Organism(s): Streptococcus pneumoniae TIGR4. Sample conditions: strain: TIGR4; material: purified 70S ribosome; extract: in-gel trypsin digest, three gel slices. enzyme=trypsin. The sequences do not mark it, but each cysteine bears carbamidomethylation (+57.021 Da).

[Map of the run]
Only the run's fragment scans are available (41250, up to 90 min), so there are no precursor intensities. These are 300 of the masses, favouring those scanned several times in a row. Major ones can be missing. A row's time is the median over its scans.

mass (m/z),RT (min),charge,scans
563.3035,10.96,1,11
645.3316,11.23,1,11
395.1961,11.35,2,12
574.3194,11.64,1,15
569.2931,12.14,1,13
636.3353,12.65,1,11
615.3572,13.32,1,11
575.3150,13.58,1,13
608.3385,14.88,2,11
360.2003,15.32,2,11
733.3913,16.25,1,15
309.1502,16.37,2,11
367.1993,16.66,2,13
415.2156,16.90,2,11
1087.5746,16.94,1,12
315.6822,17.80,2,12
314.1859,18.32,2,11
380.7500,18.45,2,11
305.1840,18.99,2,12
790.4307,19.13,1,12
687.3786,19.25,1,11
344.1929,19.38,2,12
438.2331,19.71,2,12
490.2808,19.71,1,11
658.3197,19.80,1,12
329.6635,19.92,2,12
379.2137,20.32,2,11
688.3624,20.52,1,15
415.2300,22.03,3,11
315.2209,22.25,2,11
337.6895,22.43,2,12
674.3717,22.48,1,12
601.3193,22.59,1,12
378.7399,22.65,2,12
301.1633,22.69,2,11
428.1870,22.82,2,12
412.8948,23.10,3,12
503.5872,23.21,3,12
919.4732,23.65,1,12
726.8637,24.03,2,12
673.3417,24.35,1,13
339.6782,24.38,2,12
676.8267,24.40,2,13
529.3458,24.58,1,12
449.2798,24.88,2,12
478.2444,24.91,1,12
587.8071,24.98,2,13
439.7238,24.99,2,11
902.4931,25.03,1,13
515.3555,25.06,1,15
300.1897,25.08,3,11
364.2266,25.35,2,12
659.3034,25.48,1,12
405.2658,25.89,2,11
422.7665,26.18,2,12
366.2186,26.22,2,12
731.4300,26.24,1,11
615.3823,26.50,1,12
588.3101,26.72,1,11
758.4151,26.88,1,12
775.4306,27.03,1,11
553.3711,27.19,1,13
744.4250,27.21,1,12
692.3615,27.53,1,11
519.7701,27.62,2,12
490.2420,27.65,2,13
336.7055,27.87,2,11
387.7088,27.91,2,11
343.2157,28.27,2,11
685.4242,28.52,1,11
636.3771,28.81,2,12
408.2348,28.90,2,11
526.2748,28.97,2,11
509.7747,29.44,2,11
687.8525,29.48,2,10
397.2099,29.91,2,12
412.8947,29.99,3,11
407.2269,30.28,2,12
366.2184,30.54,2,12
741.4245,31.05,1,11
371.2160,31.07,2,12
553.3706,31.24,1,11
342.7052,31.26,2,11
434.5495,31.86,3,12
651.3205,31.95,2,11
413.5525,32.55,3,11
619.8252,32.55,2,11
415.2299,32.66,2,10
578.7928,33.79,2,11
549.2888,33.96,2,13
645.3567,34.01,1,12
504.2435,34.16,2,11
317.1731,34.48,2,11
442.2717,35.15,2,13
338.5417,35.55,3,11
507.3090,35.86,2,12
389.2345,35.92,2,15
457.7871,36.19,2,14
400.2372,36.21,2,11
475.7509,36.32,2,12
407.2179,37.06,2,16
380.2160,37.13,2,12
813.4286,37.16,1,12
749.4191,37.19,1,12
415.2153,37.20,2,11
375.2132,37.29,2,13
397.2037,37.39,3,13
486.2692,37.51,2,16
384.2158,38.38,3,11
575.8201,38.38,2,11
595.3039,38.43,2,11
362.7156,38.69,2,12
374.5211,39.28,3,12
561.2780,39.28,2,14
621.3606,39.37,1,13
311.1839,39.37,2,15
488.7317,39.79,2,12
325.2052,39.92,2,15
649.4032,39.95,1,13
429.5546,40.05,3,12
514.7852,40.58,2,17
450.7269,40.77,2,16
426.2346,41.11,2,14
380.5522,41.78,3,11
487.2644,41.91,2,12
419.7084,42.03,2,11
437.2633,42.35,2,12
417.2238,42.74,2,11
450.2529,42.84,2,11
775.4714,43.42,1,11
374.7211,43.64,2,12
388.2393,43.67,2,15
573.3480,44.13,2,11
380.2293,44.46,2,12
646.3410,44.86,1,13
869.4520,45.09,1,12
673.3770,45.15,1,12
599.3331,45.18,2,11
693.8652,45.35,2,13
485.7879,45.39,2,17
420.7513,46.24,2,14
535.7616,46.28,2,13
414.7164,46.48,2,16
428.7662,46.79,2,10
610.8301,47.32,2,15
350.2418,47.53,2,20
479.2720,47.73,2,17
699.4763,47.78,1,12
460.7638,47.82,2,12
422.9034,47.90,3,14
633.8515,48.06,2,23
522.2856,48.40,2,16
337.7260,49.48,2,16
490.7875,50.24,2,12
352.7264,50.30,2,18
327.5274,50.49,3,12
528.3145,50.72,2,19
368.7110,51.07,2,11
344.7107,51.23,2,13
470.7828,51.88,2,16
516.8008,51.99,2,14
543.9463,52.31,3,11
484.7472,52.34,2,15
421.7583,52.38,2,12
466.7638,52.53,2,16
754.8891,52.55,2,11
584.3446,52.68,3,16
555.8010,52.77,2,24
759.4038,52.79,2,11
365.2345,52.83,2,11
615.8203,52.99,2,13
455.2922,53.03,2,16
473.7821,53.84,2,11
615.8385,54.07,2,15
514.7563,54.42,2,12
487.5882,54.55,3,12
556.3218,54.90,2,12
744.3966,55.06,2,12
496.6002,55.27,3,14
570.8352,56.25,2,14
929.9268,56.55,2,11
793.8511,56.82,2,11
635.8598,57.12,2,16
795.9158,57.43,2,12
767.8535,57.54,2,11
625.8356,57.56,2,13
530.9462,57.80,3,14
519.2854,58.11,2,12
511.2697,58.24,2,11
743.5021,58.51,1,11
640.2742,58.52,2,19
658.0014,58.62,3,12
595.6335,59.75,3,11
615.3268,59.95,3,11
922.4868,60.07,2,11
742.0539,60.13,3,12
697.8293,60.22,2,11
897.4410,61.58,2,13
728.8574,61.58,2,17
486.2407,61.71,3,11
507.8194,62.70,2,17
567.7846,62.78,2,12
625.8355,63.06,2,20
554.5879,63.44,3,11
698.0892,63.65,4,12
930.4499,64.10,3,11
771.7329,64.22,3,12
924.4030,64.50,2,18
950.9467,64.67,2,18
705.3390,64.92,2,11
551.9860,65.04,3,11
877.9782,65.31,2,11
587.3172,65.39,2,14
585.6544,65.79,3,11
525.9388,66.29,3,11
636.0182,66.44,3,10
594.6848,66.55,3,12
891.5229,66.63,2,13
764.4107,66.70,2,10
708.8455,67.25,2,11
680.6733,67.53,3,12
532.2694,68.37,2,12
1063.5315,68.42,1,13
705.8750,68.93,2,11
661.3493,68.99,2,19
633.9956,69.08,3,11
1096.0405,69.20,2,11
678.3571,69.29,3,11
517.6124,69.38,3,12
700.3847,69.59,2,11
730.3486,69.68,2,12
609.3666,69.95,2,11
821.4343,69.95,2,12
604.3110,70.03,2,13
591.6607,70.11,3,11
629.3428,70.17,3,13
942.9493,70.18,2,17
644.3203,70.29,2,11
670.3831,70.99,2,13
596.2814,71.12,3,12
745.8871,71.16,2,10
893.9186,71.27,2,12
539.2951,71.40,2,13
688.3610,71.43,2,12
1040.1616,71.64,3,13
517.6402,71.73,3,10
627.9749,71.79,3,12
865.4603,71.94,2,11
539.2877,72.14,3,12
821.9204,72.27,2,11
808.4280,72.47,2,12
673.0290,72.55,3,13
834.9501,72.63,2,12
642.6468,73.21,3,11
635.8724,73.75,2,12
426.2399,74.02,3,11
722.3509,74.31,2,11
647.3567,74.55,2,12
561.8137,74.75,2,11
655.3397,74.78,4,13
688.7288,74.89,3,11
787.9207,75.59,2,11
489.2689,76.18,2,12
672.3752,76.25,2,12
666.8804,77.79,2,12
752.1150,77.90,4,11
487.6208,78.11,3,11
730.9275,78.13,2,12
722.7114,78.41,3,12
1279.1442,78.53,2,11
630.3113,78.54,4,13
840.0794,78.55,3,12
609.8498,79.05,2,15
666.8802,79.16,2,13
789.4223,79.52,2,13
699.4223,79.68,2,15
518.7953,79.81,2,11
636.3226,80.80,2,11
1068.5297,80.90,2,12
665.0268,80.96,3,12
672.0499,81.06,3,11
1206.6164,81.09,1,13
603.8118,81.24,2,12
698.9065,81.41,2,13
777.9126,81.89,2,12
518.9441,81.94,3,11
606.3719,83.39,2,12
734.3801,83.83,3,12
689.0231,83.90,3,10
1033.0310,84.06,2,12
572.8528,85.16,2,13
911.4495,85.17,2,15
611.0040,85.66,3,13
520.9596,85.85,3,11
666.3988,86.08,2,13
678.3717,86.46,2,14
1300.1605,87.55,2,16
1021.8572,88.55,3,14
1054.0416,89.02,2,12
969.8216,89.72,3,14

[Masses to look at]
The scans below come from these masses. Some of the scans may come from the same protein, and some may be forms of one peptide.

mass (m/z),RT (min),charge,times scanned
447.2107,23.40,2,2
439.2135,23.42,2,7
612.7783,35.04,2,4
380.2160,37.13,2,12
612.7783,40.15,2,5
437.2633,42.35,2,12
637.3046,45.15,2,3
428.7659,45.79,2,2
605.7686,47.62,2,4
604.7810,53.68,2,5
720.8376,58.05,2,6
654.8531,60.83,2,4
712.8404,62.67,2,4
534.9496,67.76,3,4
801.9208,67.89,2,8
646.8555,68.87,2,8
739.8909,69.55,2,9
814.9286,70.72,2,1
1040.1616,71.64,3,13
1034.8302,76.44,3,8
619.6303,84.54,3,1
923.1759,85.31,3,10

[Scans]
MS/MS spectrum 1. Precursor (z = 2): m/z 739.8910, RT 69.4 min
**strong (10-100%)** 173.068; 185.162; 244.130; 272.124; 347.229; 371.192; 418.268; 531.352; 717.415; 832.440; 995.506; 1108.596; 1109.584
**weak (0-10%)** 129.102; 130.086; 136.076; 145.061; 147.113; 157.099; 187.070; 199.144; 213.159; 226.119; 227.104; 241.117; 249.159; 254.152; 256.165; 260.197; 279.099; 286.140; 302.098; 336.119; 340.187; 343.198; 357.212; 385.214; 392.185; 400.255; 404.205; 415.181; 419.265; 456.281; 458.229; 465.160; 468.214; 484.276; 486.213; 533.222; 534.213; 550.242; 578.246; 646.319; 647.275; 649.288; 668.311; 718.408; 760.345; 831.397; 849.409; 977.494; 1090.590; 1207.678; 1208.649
Best candidate: DGVVIYDGELASLK
Confidence: 99%
Protein: Translation initiation factor IF-2 (infB, Q97S57)
Interpreted peaks: {"y1": 147.113, "y2": 260.197, "y3": 347.229, "y4": 418.268, "y5": 531.352, "y7": 717.415, "y8": 832.440, "y9": 995.506, "y10": 1108.596, "b3": 272.124, "b4": 371.192, "b5": 484.276, "y1-H2O": 129.102, "y1-NH3": 130.086, "y4-H2O": 400.255, "y9-H2O": 977.494, "y10-H2O": 1090.590, "a2": 145.061, "a3": 244.130, "a4": 343.198, "a5": 456.281, "int GV": 157.099, "int GE": 187.070, "int VV": 199.144, "int VI": 213.159, "int GVV": 256.165, "int YD": 279.099, "int DGE": 302.098, "int YDG": 336.119, "int IYD": 392.185, "int DGEL": 415.181, "int YDGE": 465.160, "Imm-Y": 136.076}

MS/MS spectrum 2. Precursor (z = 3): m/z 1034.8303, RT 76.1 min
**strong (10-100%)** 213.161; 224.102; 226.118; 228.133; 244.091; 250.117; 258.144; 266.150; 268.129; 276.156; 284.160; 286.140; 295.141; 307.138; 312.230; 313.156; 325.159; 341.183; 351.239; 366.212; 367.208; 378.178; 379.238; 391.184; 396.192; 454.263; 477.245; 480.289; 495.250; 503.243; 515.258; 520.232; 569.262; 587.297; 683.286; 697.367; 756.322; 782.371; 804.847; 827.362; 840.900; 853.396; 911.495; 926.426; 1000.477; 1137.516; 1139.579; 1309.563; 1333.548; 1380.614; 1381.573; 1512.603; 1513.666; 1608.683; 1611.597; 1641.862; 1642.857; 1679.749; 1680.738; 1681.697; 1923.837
Best candidate: VAGPSTPVSITGLNEAPMAGDHFAVYEDEK
Confidence: 90%
Protein: Translation initiation factor IF-2 (infB, Q97S57)
Interpreted peaks: {"y2": 276.156, "y3": 391.184, "y4": 520.232, "y5": 683.286, "y6": 782.371, "y7": 853.396, "y8": 1000.477, "y9": 1137.516, "y9 2+": 569.262, "y11": 1309.563, "y12": 1380.614, "y13 2+": 756.322, "y14": 1608.683, "y14 2+": 804.847, "y15": 1679.749, "b3": 228.133, "y2-H2O": 258.144, "b6-H2O": 495.250, "int AGP": 226.118, "int NE": 244.091, "int PVS-H2O": 266.150, "int PST-H2O": 268.129, "int PVS": 284.160, "int PST": 286.140}

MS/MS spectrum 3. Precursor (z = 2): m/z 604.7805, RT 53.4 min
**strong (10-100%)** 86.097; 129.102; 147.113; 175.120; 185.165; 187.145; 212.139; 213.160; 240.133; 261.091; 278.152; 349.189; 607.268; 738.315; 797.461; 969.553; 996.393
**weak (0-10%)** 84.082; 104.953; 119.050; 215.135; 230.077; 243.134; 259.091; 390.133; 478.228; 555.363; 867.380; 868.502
Best candidate: VIEEMEEAMK
Confidence: 99%
Protein: Translation initiation factor IF-2 (infB, Q97S57)
Interpreted peaks: {"y1": 147.113, "y2": 278.152, "y3": 349.189, "y4": 478.228, "y5": 607.268, "y6": 738.315, "y8": 996.393, "b2": 213.160, "y1-H2O": 129.102, "a2": 185.165, "int IE": 243.134, "int EE": 259.091, "int EM": 261.091, "int EEM": 390.133, "Imm-K-NH3": 84.082, "Imm-L/I": 86.097}

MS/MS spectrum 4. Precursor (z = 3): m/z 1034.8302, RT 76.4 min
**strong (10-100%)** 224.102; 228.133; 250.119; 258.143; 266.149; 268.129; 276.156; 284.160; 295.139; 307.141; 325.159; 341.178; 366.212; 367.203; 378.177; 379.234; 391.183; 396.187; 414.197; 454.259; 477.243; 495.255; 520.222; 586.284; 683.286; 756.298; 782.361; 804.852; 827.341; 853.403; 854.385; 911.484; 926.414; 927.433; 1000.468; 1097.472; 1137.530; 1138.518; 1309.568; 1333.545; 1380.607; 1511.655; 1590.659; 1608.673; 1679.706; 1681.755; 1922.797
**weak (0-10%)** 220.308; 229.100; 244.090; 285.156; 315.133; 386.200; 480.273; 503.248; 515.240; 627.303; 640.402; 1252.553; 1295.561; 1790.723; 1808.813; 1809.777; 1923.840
Same precursor as scan 2 and at about the same time. Shared peaks include scan 2's y6, y7, y8, y9, y11, y12, y14 and y14 2+.
Best candidate: VAGPSTPVSITGLNEAPMAGDHFAVYEDEK
Confidence: 99%
Protein: Translation initiation factor IF-2 (infB, Q97S57)
Interpreted peaks: {"y2": 276.156, "y3": 391.183, "y4": 520.222, "y5": 683.286, "y6": 782.361, "y7": 853.403, "y8": 1000.468, "y9": 1137.530, "y10": 1252.553, "y11": 1309.568, "y12": 1380.607, "y13": 1511.655, "y14": 1608.673, "y14 2+": 804.852, "y15": 1679.706, "y16": 1808.813, "y17": 1922.797, "y20 2+": 1097.472, "b3": 228.133, "y2-H2O": 258.143, "y14-H2O": 1590.659, "b6-H2O": 495.255, "int PM": 229.100, "int PVS-H2O": 266.149, "int PVS": 284.160, "int GLN": 285.156, "int NEA": 315.133, "int GLNE": 414.197}

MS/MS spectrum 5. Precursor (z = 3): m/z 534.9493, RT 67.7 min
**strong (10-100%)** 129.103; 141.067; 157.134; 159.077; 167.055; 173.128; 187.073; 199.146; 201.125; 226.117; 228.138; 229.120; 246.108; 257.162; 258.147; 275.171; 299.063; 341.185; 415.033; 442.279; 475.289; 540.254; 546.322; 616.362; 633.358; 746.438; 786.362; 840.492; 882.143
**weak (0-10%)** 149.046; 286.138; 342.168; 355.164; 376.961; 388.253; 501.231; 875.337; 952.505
Best candidate: ADVQGSVEALSASLQK
Confidence: 99%
Protein: Translation initiation factor IF-2 (infB, Q97S57)
Interpreted peaks: {"y2": 275.171, "y3": 388.253, "y4": 475.289, "y5": 546.322, "y6": 633.358, "y7": 746.438, "b2": 187.073, "b3": 286.138, "b8": 786.362, "y1-H2O": 129.103, "y2-H2O": 257.162, "a2": 159.077, "a3": 258.147, "int LS-CO": 173.128, "int LS": 201.125, "int VE": 229.120, "int SAS": 246.108}

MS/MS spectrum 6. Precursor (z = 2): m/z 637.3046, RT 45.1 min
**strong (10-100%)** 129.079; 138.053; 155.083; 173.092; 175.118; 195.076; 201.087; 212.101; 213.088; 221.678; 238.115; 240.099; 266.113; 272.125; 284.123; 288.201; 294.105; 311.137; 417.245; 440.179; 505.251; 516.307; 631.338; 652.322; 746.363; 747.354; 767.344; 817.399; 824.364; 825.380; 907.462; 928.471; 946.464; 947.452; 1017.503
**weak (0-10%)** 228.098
Best candidate: QQAEADDVEIR
Confidence: 99%
Protein: Translation initiation factor IF-2 (infB, Q97S57)
Interpreted peaks: {"y1": 175.118, "y2": 288.201, "y3": 417.245, "y4": 516.307, "y5": 631.338, "y6": 746.363, "y7": 817.399, "b2-NH3": 240.099, "b3-NH3": 311.137, "b4-NH3": 440.179, "int AE-CO": 173.092, "int AE": 201.087, "int AEA": 272.125}
Probably co-isolated: ETAM[+15.9949]GDFAQMR/2 at m/z 636.77, with y4 505.251, y5 652.322, y6 767.344, y7 824.364

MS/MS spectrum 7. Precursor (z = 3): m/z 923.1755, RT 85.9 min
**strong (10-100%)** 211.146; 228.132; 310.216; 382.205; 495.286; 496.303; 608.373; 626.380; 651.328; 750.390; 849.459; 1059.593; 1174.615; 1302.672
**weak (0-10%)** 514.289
Best candidate: GAVATLLVQQGTLNVQDPIVVGNTFGR
Confidence: 90%
Protein: Translation initiation factor IF-2 (infB, Q97S57)
Interpreted peaks: {"y6": 651.328, "y7": 750.390, "y8": 849.459, "y10": 1059.593, "y11": 1174.615, "y12": 1302.672, "b3": 228.132, "b7": 626.380, "b5-H2O": 382.205, "b6-H2O": 495.286, "b7-H2O": 608.373}

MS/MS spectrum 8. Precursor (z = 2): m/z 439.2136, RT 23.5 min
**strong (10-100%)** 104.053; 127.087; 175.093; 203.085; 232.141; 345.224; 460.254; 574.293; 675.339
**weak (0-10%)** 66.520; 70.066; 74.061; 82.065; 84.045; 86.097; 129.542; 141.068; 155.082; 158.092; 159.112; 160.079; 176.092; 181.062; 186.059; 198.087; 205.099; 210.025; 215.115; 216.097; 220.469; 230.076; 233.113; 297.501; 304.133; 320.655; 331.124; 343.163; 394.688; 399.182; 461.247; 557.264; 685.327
Best candidate: AMTNDLGR
Confidence: 99%
Protein: Translation initiation factor IF-2 (infB, Q97S57)
Interpreted peaks: {"y2": 232.141, "y3": 345.224, "y4": 460.254, "y5": 574.293, "y6": 675.339, "b2": 203.085, "b3": 304.133, "y1-NH3": 158.092, "y2-NH3": 215.115, "y5-NH3": 557.264, "y7-H2O 2+": 394.688, "a2": 175.093, "int TN-H2O": 198.087, "int TN": 216.097, "int ND": 230.076, "int TND": 331.124, "int NDL": 343.163, "Imm-T": 74.061, "Imm-L/I": 86.097, "Imm-M": 104.053}

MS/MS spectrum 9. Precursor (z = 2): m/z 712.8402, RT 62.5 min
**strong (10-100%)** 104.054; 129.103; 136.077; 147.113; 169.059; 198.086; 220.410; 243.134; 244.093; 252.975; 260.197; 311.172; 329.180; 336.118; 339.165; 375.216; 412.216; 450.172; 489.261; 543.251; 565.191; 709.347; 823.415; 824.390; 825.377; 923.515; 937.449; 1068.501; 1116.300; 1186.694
Best candidate: EGGLMIDGYNDIK
Confidence: 99%
Protein: Translation initiation factor IF-2 (infB, Q97S57)
Interpreted peaks: {"y1": 147.113, "y2": 260.197, "y4": 489.261, "y6": 709.347, "y7": 824.390, "y8": 937.449, "y9": 1068.501, "b3": 244.093, "y1-H2O": 129.103, "b2-H2O": 169.059, "b4-H2O": 339.165, "int DGY": 336.118, "Imm-M": 104.054, "Imm-Y": 136.077}

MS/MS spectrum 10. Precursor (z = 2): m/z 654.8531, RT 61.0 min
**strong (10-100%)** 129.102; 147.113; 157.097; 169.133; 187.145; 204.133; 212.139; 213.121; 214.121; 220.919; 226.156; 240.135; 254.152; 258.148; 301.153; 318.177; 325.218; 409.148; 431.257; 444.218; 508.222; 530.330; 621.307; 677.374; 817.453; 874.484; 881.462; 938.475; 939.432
Best candidate: VGTIGGFM[+15.9949]VINGK
Confidence: 99%
Protein: Translation initiation factor IF-2 (infB, Q97S57)
Interpreted peaks: {"y1": 147.113, "y2": 204.133, "y3": 318.177, "y4": 431.257, "y5": 530.330, "y6": 677.374, "y8": 881.462, "y9": 938.475, "b2": 157.097, "b3": 258.148, "y3-NH3": 301.153, "y8-CH4SO": 817.453, "b3-H2O": 240.135, "a2": 129.102}

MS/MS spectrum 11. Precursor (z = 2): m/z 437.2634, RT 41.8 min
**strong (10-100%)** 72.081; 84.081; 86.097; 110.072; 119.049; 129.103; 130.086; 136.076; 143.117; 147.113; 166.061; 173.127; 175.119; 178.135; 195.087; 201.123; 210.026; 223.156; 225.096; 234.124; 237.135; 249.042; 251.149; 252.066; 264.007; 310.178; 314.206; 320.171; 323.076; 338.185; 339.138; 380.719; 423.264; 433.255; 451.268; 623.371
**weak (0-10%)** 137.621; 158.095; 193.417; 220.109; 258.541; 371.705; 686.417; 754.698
Best candidate: LHSIIYK
Confidence: 99%
Protein: Translation initiation factor IF-2 (infB, Q97S57)
Interpreted peaks: {"y1": 147.113, "y2": 310.178, "y3": 423.264, "y5": 623.371, "y6 2+": 380.719, "b2": 251.149, "b3": 338.185, "b4": 451.268, "y1-H2O": 129.103, "y1-NH3": 130.086, "b3-H2O": 320.171, "b4-H2O": 433.255, "a2": 223.156, "int SI": 201.123, "Imm-K-NH3": 84.081, "Imm-L/I": 86.097, "Imm-H": 110.072, "Imm-Y": 136.076}

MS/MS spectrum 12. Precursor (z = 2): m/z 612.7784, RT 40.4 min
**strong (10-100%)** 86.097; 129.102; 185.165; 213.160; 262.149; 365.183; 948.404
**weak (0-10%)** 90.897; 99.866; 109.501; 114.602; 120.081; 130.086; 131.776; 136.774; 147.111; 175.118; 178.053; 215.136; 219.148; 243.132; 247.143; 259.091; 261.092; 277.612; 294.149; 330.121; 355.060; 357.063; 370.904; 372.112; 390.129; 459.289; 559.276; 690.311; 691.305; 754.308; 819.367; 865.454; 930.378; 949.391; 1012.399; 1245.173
Against scan 3, the neutral mass is about 16.00 Da heavier. The peaks in common include that scan's b2 and y1. Moved by the same mass: that scan's y2 to 294.149, y3 to 365.183, y6 to 754.308, y8 to 1012.399.
Best candidate: VIEEMEEAM[+15.9949]K
Confidence: 98%
Protein: Translation initiation factor IF-2 (infB, Q97S57)
Interpreted peaks: {"y1": 147.111, "y2": 294.149, "y3": 365.183, "y6": 754.308, "y8": 1012.399, "b2": 213.160, "y1-H2O": 129.102, "y1-NH3": 130.086, "y6-CH4SO": 690.311, "a2": 185.165, "int IE": 243.132, "int EE": 259.091, "int EM": 261.092, "Imm-L/I": 86.097}

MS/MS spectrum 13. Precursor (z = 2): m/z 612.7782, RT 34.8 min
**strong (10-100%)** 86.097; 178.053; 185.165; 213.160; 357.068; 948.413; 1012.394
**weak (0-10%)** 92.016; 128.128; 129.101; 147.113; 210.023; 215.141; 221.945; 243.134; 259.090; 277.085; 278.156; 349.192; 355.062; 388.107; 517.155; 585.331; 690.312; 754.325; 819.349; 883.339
Same precursor as scan 12, but 6 min earlier. A modification may sit on another residue here, which would move the fragments between the two sites. Recurring here: that scan's b2, y1, y6 and y8.
Best candidate: VIEEM[+15.9949]EEAMK
Confidence: 98%
Protein: Translation initiation factor IF-2 (infB, Q97S57)
Interpreted peaks: {"y1": 147.113, "y2": 278.156, "y3": 349.192, "y6": 754.325, "y7": 883.339, "y8": 1012.394, "b2": 213.160, "y1-H2O": 129.101, "y6-CH4SO": 690.312, "a2": 185.165, "int IE-CO": 215.141, "int IE": 243.134, "int EM[+15.9949]": 277.085, "Imm-L/I": 86.097}

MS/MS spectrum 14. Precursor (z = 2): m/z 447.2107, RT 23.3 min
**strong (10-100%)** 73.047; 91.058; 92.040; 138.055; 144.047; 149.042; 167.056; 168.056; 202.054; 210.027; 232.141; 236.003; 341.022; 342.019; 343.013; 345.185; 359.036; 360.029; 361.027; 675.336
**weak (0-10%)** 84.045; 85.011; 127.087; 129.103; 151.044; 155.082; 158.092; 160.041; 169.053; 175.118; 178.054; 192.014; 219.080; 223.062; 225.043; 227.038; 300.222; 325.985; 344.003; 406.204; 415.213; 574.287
Relative to scan 8, the neutral mass is about 15.99 Da heavier. Shared peaks include that scan's y2, y5 and y6. Moved by the same mass: scan 8's b2 to 219.080.
Best candidate: AM[+15.9949]TNDLGR
Confidence: 90%
Protein: Translation initiation factor IF-2 (infB, Q97S57)
Interpreted peaks: {"y1": 175.118, "y2": 232.141, "y5": 574.287, "y6": 675.336, "b2": 219.080, "y1-NH3": 158.092, "b2-CH4SO": 155.082, "precursor-CH4SO 2+": 415.213}

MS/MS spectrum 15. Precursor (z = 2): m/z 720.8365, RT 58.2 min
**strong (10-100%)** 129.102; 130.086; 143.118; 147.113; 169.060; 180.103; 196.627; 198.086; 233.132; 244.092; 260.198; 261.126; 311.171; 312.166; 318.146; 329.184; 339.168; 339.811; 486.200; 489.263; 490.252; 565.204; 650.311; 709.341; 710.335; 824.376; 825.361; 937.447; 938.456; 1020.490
Compared with scan 9, the neutral mass is about 15.99 Da heavier. Shared peaks include that scan's b3, y1, y2, y4, y6, y7 and y8.
Best candidate: EGGLM[+15.9949]IDGYNDIK
Confidence: 99%
Protein: Translation initiation factor IF-2 (infB, Q97S57)
Interpreted peaks: {"y1": 147.113, "y2": 260.198, "y4": 489.263, "y6": 709.341, "y7": 824.376, "y8": 937.447, "b3": 244.092, "y1-H2O": 129.102, "y1-NH3": 130.086, "y9-CH4SO": 1020.490, "b2-H2O": 169.060, "b4-H2O": 339.168, "b5-H2O": 486.200, "int LM[+15.9949]-CO": 233.132, "int LM[+15.9949]": 261.126, "int GLM[+15.9949]": 318.146, "y8 iso1": 938.456}

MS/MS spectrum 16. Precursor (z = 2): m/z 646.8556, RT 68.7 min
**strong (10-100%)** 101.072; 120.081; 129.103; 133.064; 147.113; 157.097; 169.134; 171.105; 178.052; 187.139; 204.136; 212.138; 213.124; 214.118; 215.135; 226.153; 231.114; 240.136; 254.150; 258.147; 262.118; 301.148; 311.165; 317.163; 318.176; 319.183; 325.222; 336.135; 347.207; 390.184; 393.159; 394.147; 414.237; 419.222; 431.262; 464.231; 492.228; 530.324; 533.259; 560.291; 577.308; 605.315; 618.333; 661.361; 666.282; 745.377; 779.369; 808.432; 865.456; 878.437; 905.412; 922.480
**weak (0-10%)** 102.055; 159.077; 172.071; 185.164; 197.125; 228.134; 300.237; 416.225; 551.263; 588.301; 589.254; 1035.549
Compared with scan 10, this peptide measures about 16.00 Da lighter. Recurring here: scan 10's b2, b3, y1, y2, y3, y4 and y5. Moved by the same mass: that scan's y8 to 865.456, y9 to 922.480.
Best candidate: VGTIGGFMVINGK
Confidence: 99%
Protein: Translation initiation factor IF-2 (infB, Q97S57)
Interpreted peaks: {"y1": 147.113, "y2": 204.136, "y3": 318.176, "y4": 431.262, "y5": 530.324, "y6": 661.361, "y7": 808.432, "y8": 865.456, "y9": 922.480, "y10": 1035.549, "b2": 157.097, "b3": 258.147, "y3-NH3": 301.148, "y4-NH3": 414.237, "y11-NH3 2+": 560.291, "b3-H2O": 240.136, "b8-H2O": 745.377, "a2": 129.103, "int GT": 159.077, "int NG": 172.071, "int IN": 228.134, "int MV": 231.114, "int GGF": 262.118, "int GFM": 336.135, "int GGFM": 393.159, "Imm-F": 120.081}

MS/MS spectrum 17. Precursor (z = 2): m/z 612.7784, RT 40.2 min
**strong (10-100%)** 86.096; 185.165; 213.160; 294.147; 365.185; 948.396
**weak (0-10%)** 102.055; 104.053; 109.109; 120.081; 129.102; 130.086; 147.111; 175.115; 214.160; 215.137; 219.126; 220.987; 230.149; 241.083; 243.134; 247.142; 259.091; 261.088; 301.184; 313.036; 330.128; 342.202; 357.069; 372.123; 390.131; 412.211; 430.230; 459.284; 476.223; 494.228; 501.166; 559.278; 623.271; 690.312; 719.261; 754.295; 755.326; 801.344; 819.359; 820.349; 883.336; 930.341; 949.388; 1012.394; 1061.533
Same precursor as scan 12 and at about the same time. Recurring here: that scan's b2, y1, y2, y3 and y8.
Best candidate: VIEEMEEAM[+15.9949]K
Confidence: 99%
Protein: Translation initiation factor IF-2 (infB, Q97S57)
Interpreted peaks: {"y1": 147.111, "y2": 294.147, "y3": 365.185, "y4": 494.228, "y5": 623.271, "y8": 1012.394, "b2": 213.160, "b3": 342.202, "y1-H2O": 129.102, "y1-NH3": 130.086, "y2-CH4SO": 230.149, "y4-CH4SO": 430.230, "y6-CH4SO": 690.312, "y7-CH4SO": 819.359, "y8-CH4SO": 948.396, "a2": 185.165, "int IE-CO": 215.137, "int EE-H2O": 241.083, "int IE": 243.134, "int EE": 259.091, "int EM": 261.088, "int EEA": 330.128, "int EEM-H2O": 372.123, "int EEM": 390.131, "Imm-L/I": 86.096, "Imm-E": 102.055, "Imm-M": 104.053}

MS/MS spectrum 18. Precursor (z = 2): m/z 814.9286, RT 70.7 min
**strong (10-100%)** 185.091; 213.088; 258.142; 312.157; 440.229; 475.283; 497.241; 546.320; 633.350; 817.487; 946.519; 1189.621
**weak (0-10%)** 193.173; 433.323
Against scan 5, the neutral mass is about 26.02 Da heavier. Recurring here: scan 5's y4, y5 and y6. Shifted by that mass: scan 5's b2 to 213.088, b3 to 312.157.
Best candidate: [+26.0157]-ADVQGSVEALSASLQK
Confidence: 85%
Protein: Translation initiation factor IF-2 (infB, Q97S57)
Interpreted peaks: {"y4": 475.283, "y5": 546.320, "y6": 633.350, "y8": 817.487, "y9": 946.519, "y12": 1189.621, "b2": 213.088, "b3": 312.157, "b5": 497.241, "y2-NH3": 258.142, "a2": 185.091}

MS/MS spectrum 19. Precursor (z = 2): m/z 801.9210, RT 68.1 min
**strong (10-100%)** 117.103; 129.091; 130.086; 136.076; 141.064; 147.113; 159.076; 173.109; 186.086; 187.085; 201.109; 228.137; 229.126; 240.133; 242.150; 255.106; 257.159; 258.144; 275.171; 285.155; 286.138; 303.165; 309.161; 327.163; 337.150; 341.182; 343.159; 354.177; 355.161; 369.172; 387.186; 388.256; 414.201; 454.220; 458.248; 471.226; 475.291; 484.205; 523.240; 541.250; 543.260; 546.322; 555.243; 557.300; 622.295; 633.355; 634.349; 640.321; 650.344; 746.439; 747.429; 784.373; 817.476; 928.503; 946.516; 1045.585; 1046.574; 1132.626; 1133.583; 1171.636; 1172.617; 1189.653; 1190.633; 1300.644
The same neutral mass as scan 5, in a different charge state and at about the same time. Recurring here: scan 5's b3, y2, y3, y4, y5, y6 and y7.
Best candidate: ADVQGSVEALSASLQK
Confidence: 99%
Protein: Translation initiation factor IF-2 (infB, Q97S57)
Interpreted peaks: {"y1": 147.113, "y2": 275.171, "y3": 388.256, "y4": 475.291, "y5": 546.322, "y6": 633.355, "y7": 746.439, "y8": 817.476, "y9": 946.516, "y10": 1045.585, "y11": 1132.626, "y12": 1189.653, "b3": 286.138, "b4": 414.201, "b5": 471.226, "y1-NH3": 130.086, "y2-H2O": 257.159, "y9-H2O": 928.503, "y12-H2O": 1171.636, "y12-NH3": 1172.617, "y13-H2O 2+": 650.344, "a2": 159.076, "a3": 258.144, "int QG": 186.086, "int LQ": 242.150, "int VQG": 285.155, "int DVQ": 343.159, "int SVEA": 387.186}

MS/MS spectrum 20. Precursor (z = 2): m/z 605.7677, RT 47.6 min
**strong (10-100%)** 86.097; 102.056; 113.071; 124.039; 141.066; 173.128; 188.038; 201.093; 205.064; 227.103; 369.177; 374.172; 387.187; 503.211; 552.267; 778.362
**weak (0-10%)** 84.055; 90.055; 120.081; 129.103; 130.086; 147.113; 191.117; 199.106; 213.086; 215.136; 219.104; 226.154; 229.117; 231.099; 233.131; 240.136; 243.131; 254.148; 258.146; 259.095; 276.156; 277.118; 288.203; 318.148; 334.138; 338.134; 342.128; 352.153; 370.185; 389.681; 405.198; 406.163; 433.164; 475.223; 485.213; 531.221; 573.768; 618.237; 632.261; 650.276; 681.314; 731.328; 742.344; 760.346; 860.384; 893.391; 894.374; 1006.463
Best candidate: GM[+15.9949]LDPEFEEK
Confidence: 99%
Protein: Translation initiation factor IF-2 (infB, Q97S57)
Interpreted peaks: {"y1": 147.113, "y2": 276.156, "y3": 405.198, "y4": 552.267, "y5": 681.314, "y6": 778.362, "y6 2+": 389.681, "y7": 893.391, "y8": 1006.463, "b2": 205.064, "b3": 318.148, "y1-H2O": 129.103, "y1-NH3": 130.086, "y2-H2O": 258.146, "y3-H2O": 387.187, "y6-H2O": 760.346, "b2-CH4SO": 141.066, "b3-CH4SO": 254.148, "b4-CH4SO": 369.177, "b7-CH4SO": 742.344, "precursor-CH4SO 2+": 573.768, "int DPE": 342.128, "int PEF": 374.172, "int EFE": 406.163, "int PEFE": 503.211, "Imm-L/I": 86.097, "Imm-E": 102.056, "Imm-F": 120.081}

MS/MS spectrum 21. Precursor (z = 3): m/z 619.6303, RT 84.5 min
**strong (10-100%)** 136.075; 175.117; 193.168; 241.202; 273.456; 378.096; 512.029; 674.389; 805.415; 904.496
Best candidate: M[+15.9949]DDVIEAYVMEEIKR
Confidence: 90%
Protein: Translation initiation factor IF-2 (infB, Q97S57)
Interpreted peaks: {"y1": 175.117, "y5": 674.389, "y6": 805.415, "y7": 904.496, "b3": 378.096, "Imm-Y": 136.075}

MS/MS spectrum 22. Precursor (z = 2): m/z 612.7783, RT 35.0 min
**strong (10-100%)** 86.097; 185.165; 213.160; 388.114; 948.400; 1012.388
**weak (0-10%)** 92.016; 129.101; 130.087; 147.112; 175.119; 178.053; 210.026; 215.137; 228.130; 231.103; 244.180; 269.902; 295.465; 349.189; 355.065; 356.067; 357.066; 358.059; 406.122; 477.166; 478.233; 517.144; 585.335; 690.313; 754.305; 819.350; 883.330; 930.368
Same precursor as scan 13 and at about the same time. Shared peaks include scan 13's b2, y1, y3 and y8.
Best candidate: VIEEM[+15.9949]EEAMK
Confidence: 98%
Protein: Translation initiation factor IF-2 (infB, Q97S57)
Interpreted peaks: {"y1": 147.112, "y3": 349.189, "y4": 478.233, "y6": 754.305, "y8": 1012.388, "b2": 213.160, "y1-H2O": 129.101, "y1-NH3": 130.087, "y6-CH4SO": 690.313, "y7-CH4SO": 819.350, "y8-CH4SO": 948.400, "a2": 185.165, "int EEM[+15.9949]-H2O": 388.114, "int EEM[+15.9949]": 406.122, "int M[+15.9949]EEA": 477.166, "Imm-L/I": 86.097}

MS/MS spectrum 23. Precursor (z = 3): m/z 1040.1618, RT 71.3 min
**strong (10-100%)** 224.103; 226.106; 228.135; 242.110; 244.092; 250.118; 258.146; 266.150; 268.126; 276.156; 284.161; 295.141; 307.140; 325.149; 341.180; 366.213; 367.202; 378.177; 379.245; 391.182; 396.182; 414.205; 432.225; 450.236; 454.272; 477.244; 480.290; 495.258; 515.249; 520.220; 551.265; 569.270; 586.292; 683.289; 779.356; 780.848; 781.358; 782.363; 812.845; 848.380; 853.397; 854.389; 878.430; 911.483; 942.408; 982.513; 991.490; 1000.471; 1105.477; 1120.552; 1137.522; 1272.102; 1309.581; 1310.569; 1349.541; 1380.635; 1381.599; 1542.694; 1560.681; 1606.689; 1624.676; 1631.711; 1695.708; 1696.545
Against scan 2, this peptide measures about 15.99 Da heavier. Recurring here: that scan's y4, y5, y6, y7, y8, y9, y9 2+ and y11. Shifted by that mass, divided by the ion's charge: scan 2's y14 to 1624.676, y14 2+ to 812.845, y15 to 1695.708.
Best candidate: VAGPSTPVSITGLNEAPM[+15.9949]AGDHFAVYEDEK
Confidence: 90%
Protein: Translation initiation factor IF-2 (infB, Q97S57)
Interpreted peaks: {"y2": 276.156, "y3": 391.182, "y4": 520.220, "y5": 683.289, "y6": 782.363, "y7": 853.397, "y8": 1000.471, "y9": 1137.522, "y9 2+": 569.270, "y11": 1309.581, "y14": 1624.676, "y14 2+": 812.845, "y15": 1695.708, "y15 2+": 848.380, "y20 2+": 1105.477, "b3": 228.135, "y2-H2O": 258.146, "y14-H2O": 1606.689, "y14-CH4SO 2+": 780.848, "b6-H2O": 495.258, "int AGD": 244.092, "int PVS-H2O": 266.150, "int PVS": 284.161}

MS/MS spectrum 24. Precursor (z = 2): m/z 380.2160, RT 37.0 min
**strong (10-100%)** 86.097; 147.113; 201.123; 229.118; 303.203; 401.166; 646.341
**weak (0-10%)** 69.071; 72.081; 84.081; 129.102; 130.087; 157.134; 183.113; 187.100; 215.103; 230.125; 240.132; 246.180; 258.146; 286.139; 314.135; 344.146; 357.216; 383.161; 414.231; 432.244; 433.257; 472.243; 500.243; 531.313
Best candidate: IDVEGVK
Confidence: 99%
Protein: Translation initiation factor IF-2 (infB, Q97S57)
Interpreted peaks: {"y1": 147.113, "y2": 246.180, "y3": 303.203, "y4": 432.244, "y5": 531.313, "y6": 646.341, "b2": 229.118, "y1-H2O": 129.102, "y1-NH3": 130.087, "y4-H2O": 414.231, "a2": 201.123, "int DV": 215.103, "int VEG": 286.139, "int DVE": 344.146, "int DVEG": 401.166, "Imm-V": 72.081, "Imm-K-NH3": 84.081, "Imm-L/I": 86.097}

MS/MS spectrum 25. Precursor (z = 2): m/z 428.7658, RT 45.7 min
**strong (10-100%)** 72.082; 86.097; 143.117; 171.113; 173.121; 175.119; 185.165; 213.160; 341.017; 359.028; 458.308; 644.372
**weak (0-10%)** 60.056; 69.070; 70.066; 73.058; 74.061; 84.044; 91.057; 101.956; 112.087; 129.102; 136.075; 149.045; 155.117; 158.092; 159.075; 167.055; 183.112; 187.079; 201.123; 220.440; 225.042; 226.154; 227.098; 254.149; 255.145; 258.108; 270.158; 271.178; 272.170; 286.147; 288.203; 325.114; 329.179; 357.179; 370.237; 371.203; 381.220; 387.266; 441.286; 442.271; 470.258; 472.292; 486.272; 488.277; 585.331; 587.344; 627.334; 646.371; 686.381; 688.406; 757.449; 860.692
Best candidate: VIGEAVIR
Confidence: 99%
Protein: Translation initiation factor IF-2 (infB, Q97S57)
Interpreted peaks: {"y1": 175.119, "y2": 288.203, "y4": 458.308, "y6": 644.372, "y7": 757.449, "b2": 213.160, "b5": 470.258, "y1-NH3": 158.092, "y2-NH3": 271.178, "y4-NH3": 441.286, "a2": 185.165, "int IG-CO": 143.117, "int IG": 171.113, "int GEA": 258.108, "int GEAV": 357.179, "Imm-V": 72.082, "Imm-E-H2O": 84.044, "Imm-L/I": 86.097, "Imm-R-NH3": 112.087}

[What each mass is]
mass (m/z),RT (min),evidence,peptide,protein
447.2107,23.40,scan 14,AM[+15.9949]TNDLGR,infB
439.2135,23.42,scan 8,AMTNDLGR,infB
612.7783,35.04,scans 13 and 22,VIEEM[+15.9949]EEAMK,infB
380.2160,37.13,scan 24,IDVEGVK,infB
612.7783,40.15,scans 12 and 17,VIEEMEEAM[+15.9949]K,infB
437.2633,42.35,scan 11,LHSIIYK,infB
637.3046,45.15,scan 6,QQAEADDVEIR,infB
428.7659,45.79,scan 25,VIGEAVIR,infB
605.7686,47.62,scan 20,GM[+15.9949]LDPEFEEK,infB
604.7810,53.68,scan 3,VIEEMEEAMK,infB
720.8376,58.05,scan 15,EGGLM[+15.9949]IDGYNDIK,infB
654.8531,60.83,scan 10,VGTIGGFM[+15.9949]VINGK,infB
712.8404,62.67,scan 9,EGGLMIDGYNDIK,infB
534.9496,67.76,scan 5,ADVQGSVEALSASLQK,infB
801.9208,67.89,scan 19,ADVQGSVEALSASLQK,infB
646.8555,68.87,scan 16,VGTIGGFMVINGK,infB
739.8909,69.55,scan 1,DGVVIYDGELASLK,infB
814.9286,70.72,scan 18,[+26.0157]-ADVQGSVEALSASLQK,infB
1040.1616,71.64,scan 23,VAGPSTPVSITGLNEAPM[+15.9949]AGDHFAVYEDEK,infB
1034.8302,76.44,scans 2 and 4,VAGPSTPVSITGLNEAPMAGDHFAVYEDEK,infB
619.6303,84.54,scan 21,M[+15.9949]DDVIEAYVMEEIKR,infB
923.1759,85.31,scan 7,GAVATLLVQQGTLNVQDPIVVGNTFGR,infB

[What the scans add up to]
- Scans 1, 2, 3, 4, 5, 6, 7, 8, 9, 10, 11, 12, 13, 14, 15, 16, 17, 18, 19, 20, 21, 22, 23, 24 and 25: 14 peptides of Translation initiation factor IF-2 (infB, Q97S57). These scans cover residues 650-676, 679-686, 690-719, 766-788, 827-872, 880-892, 904-917 and 931-958 of its 958 residues.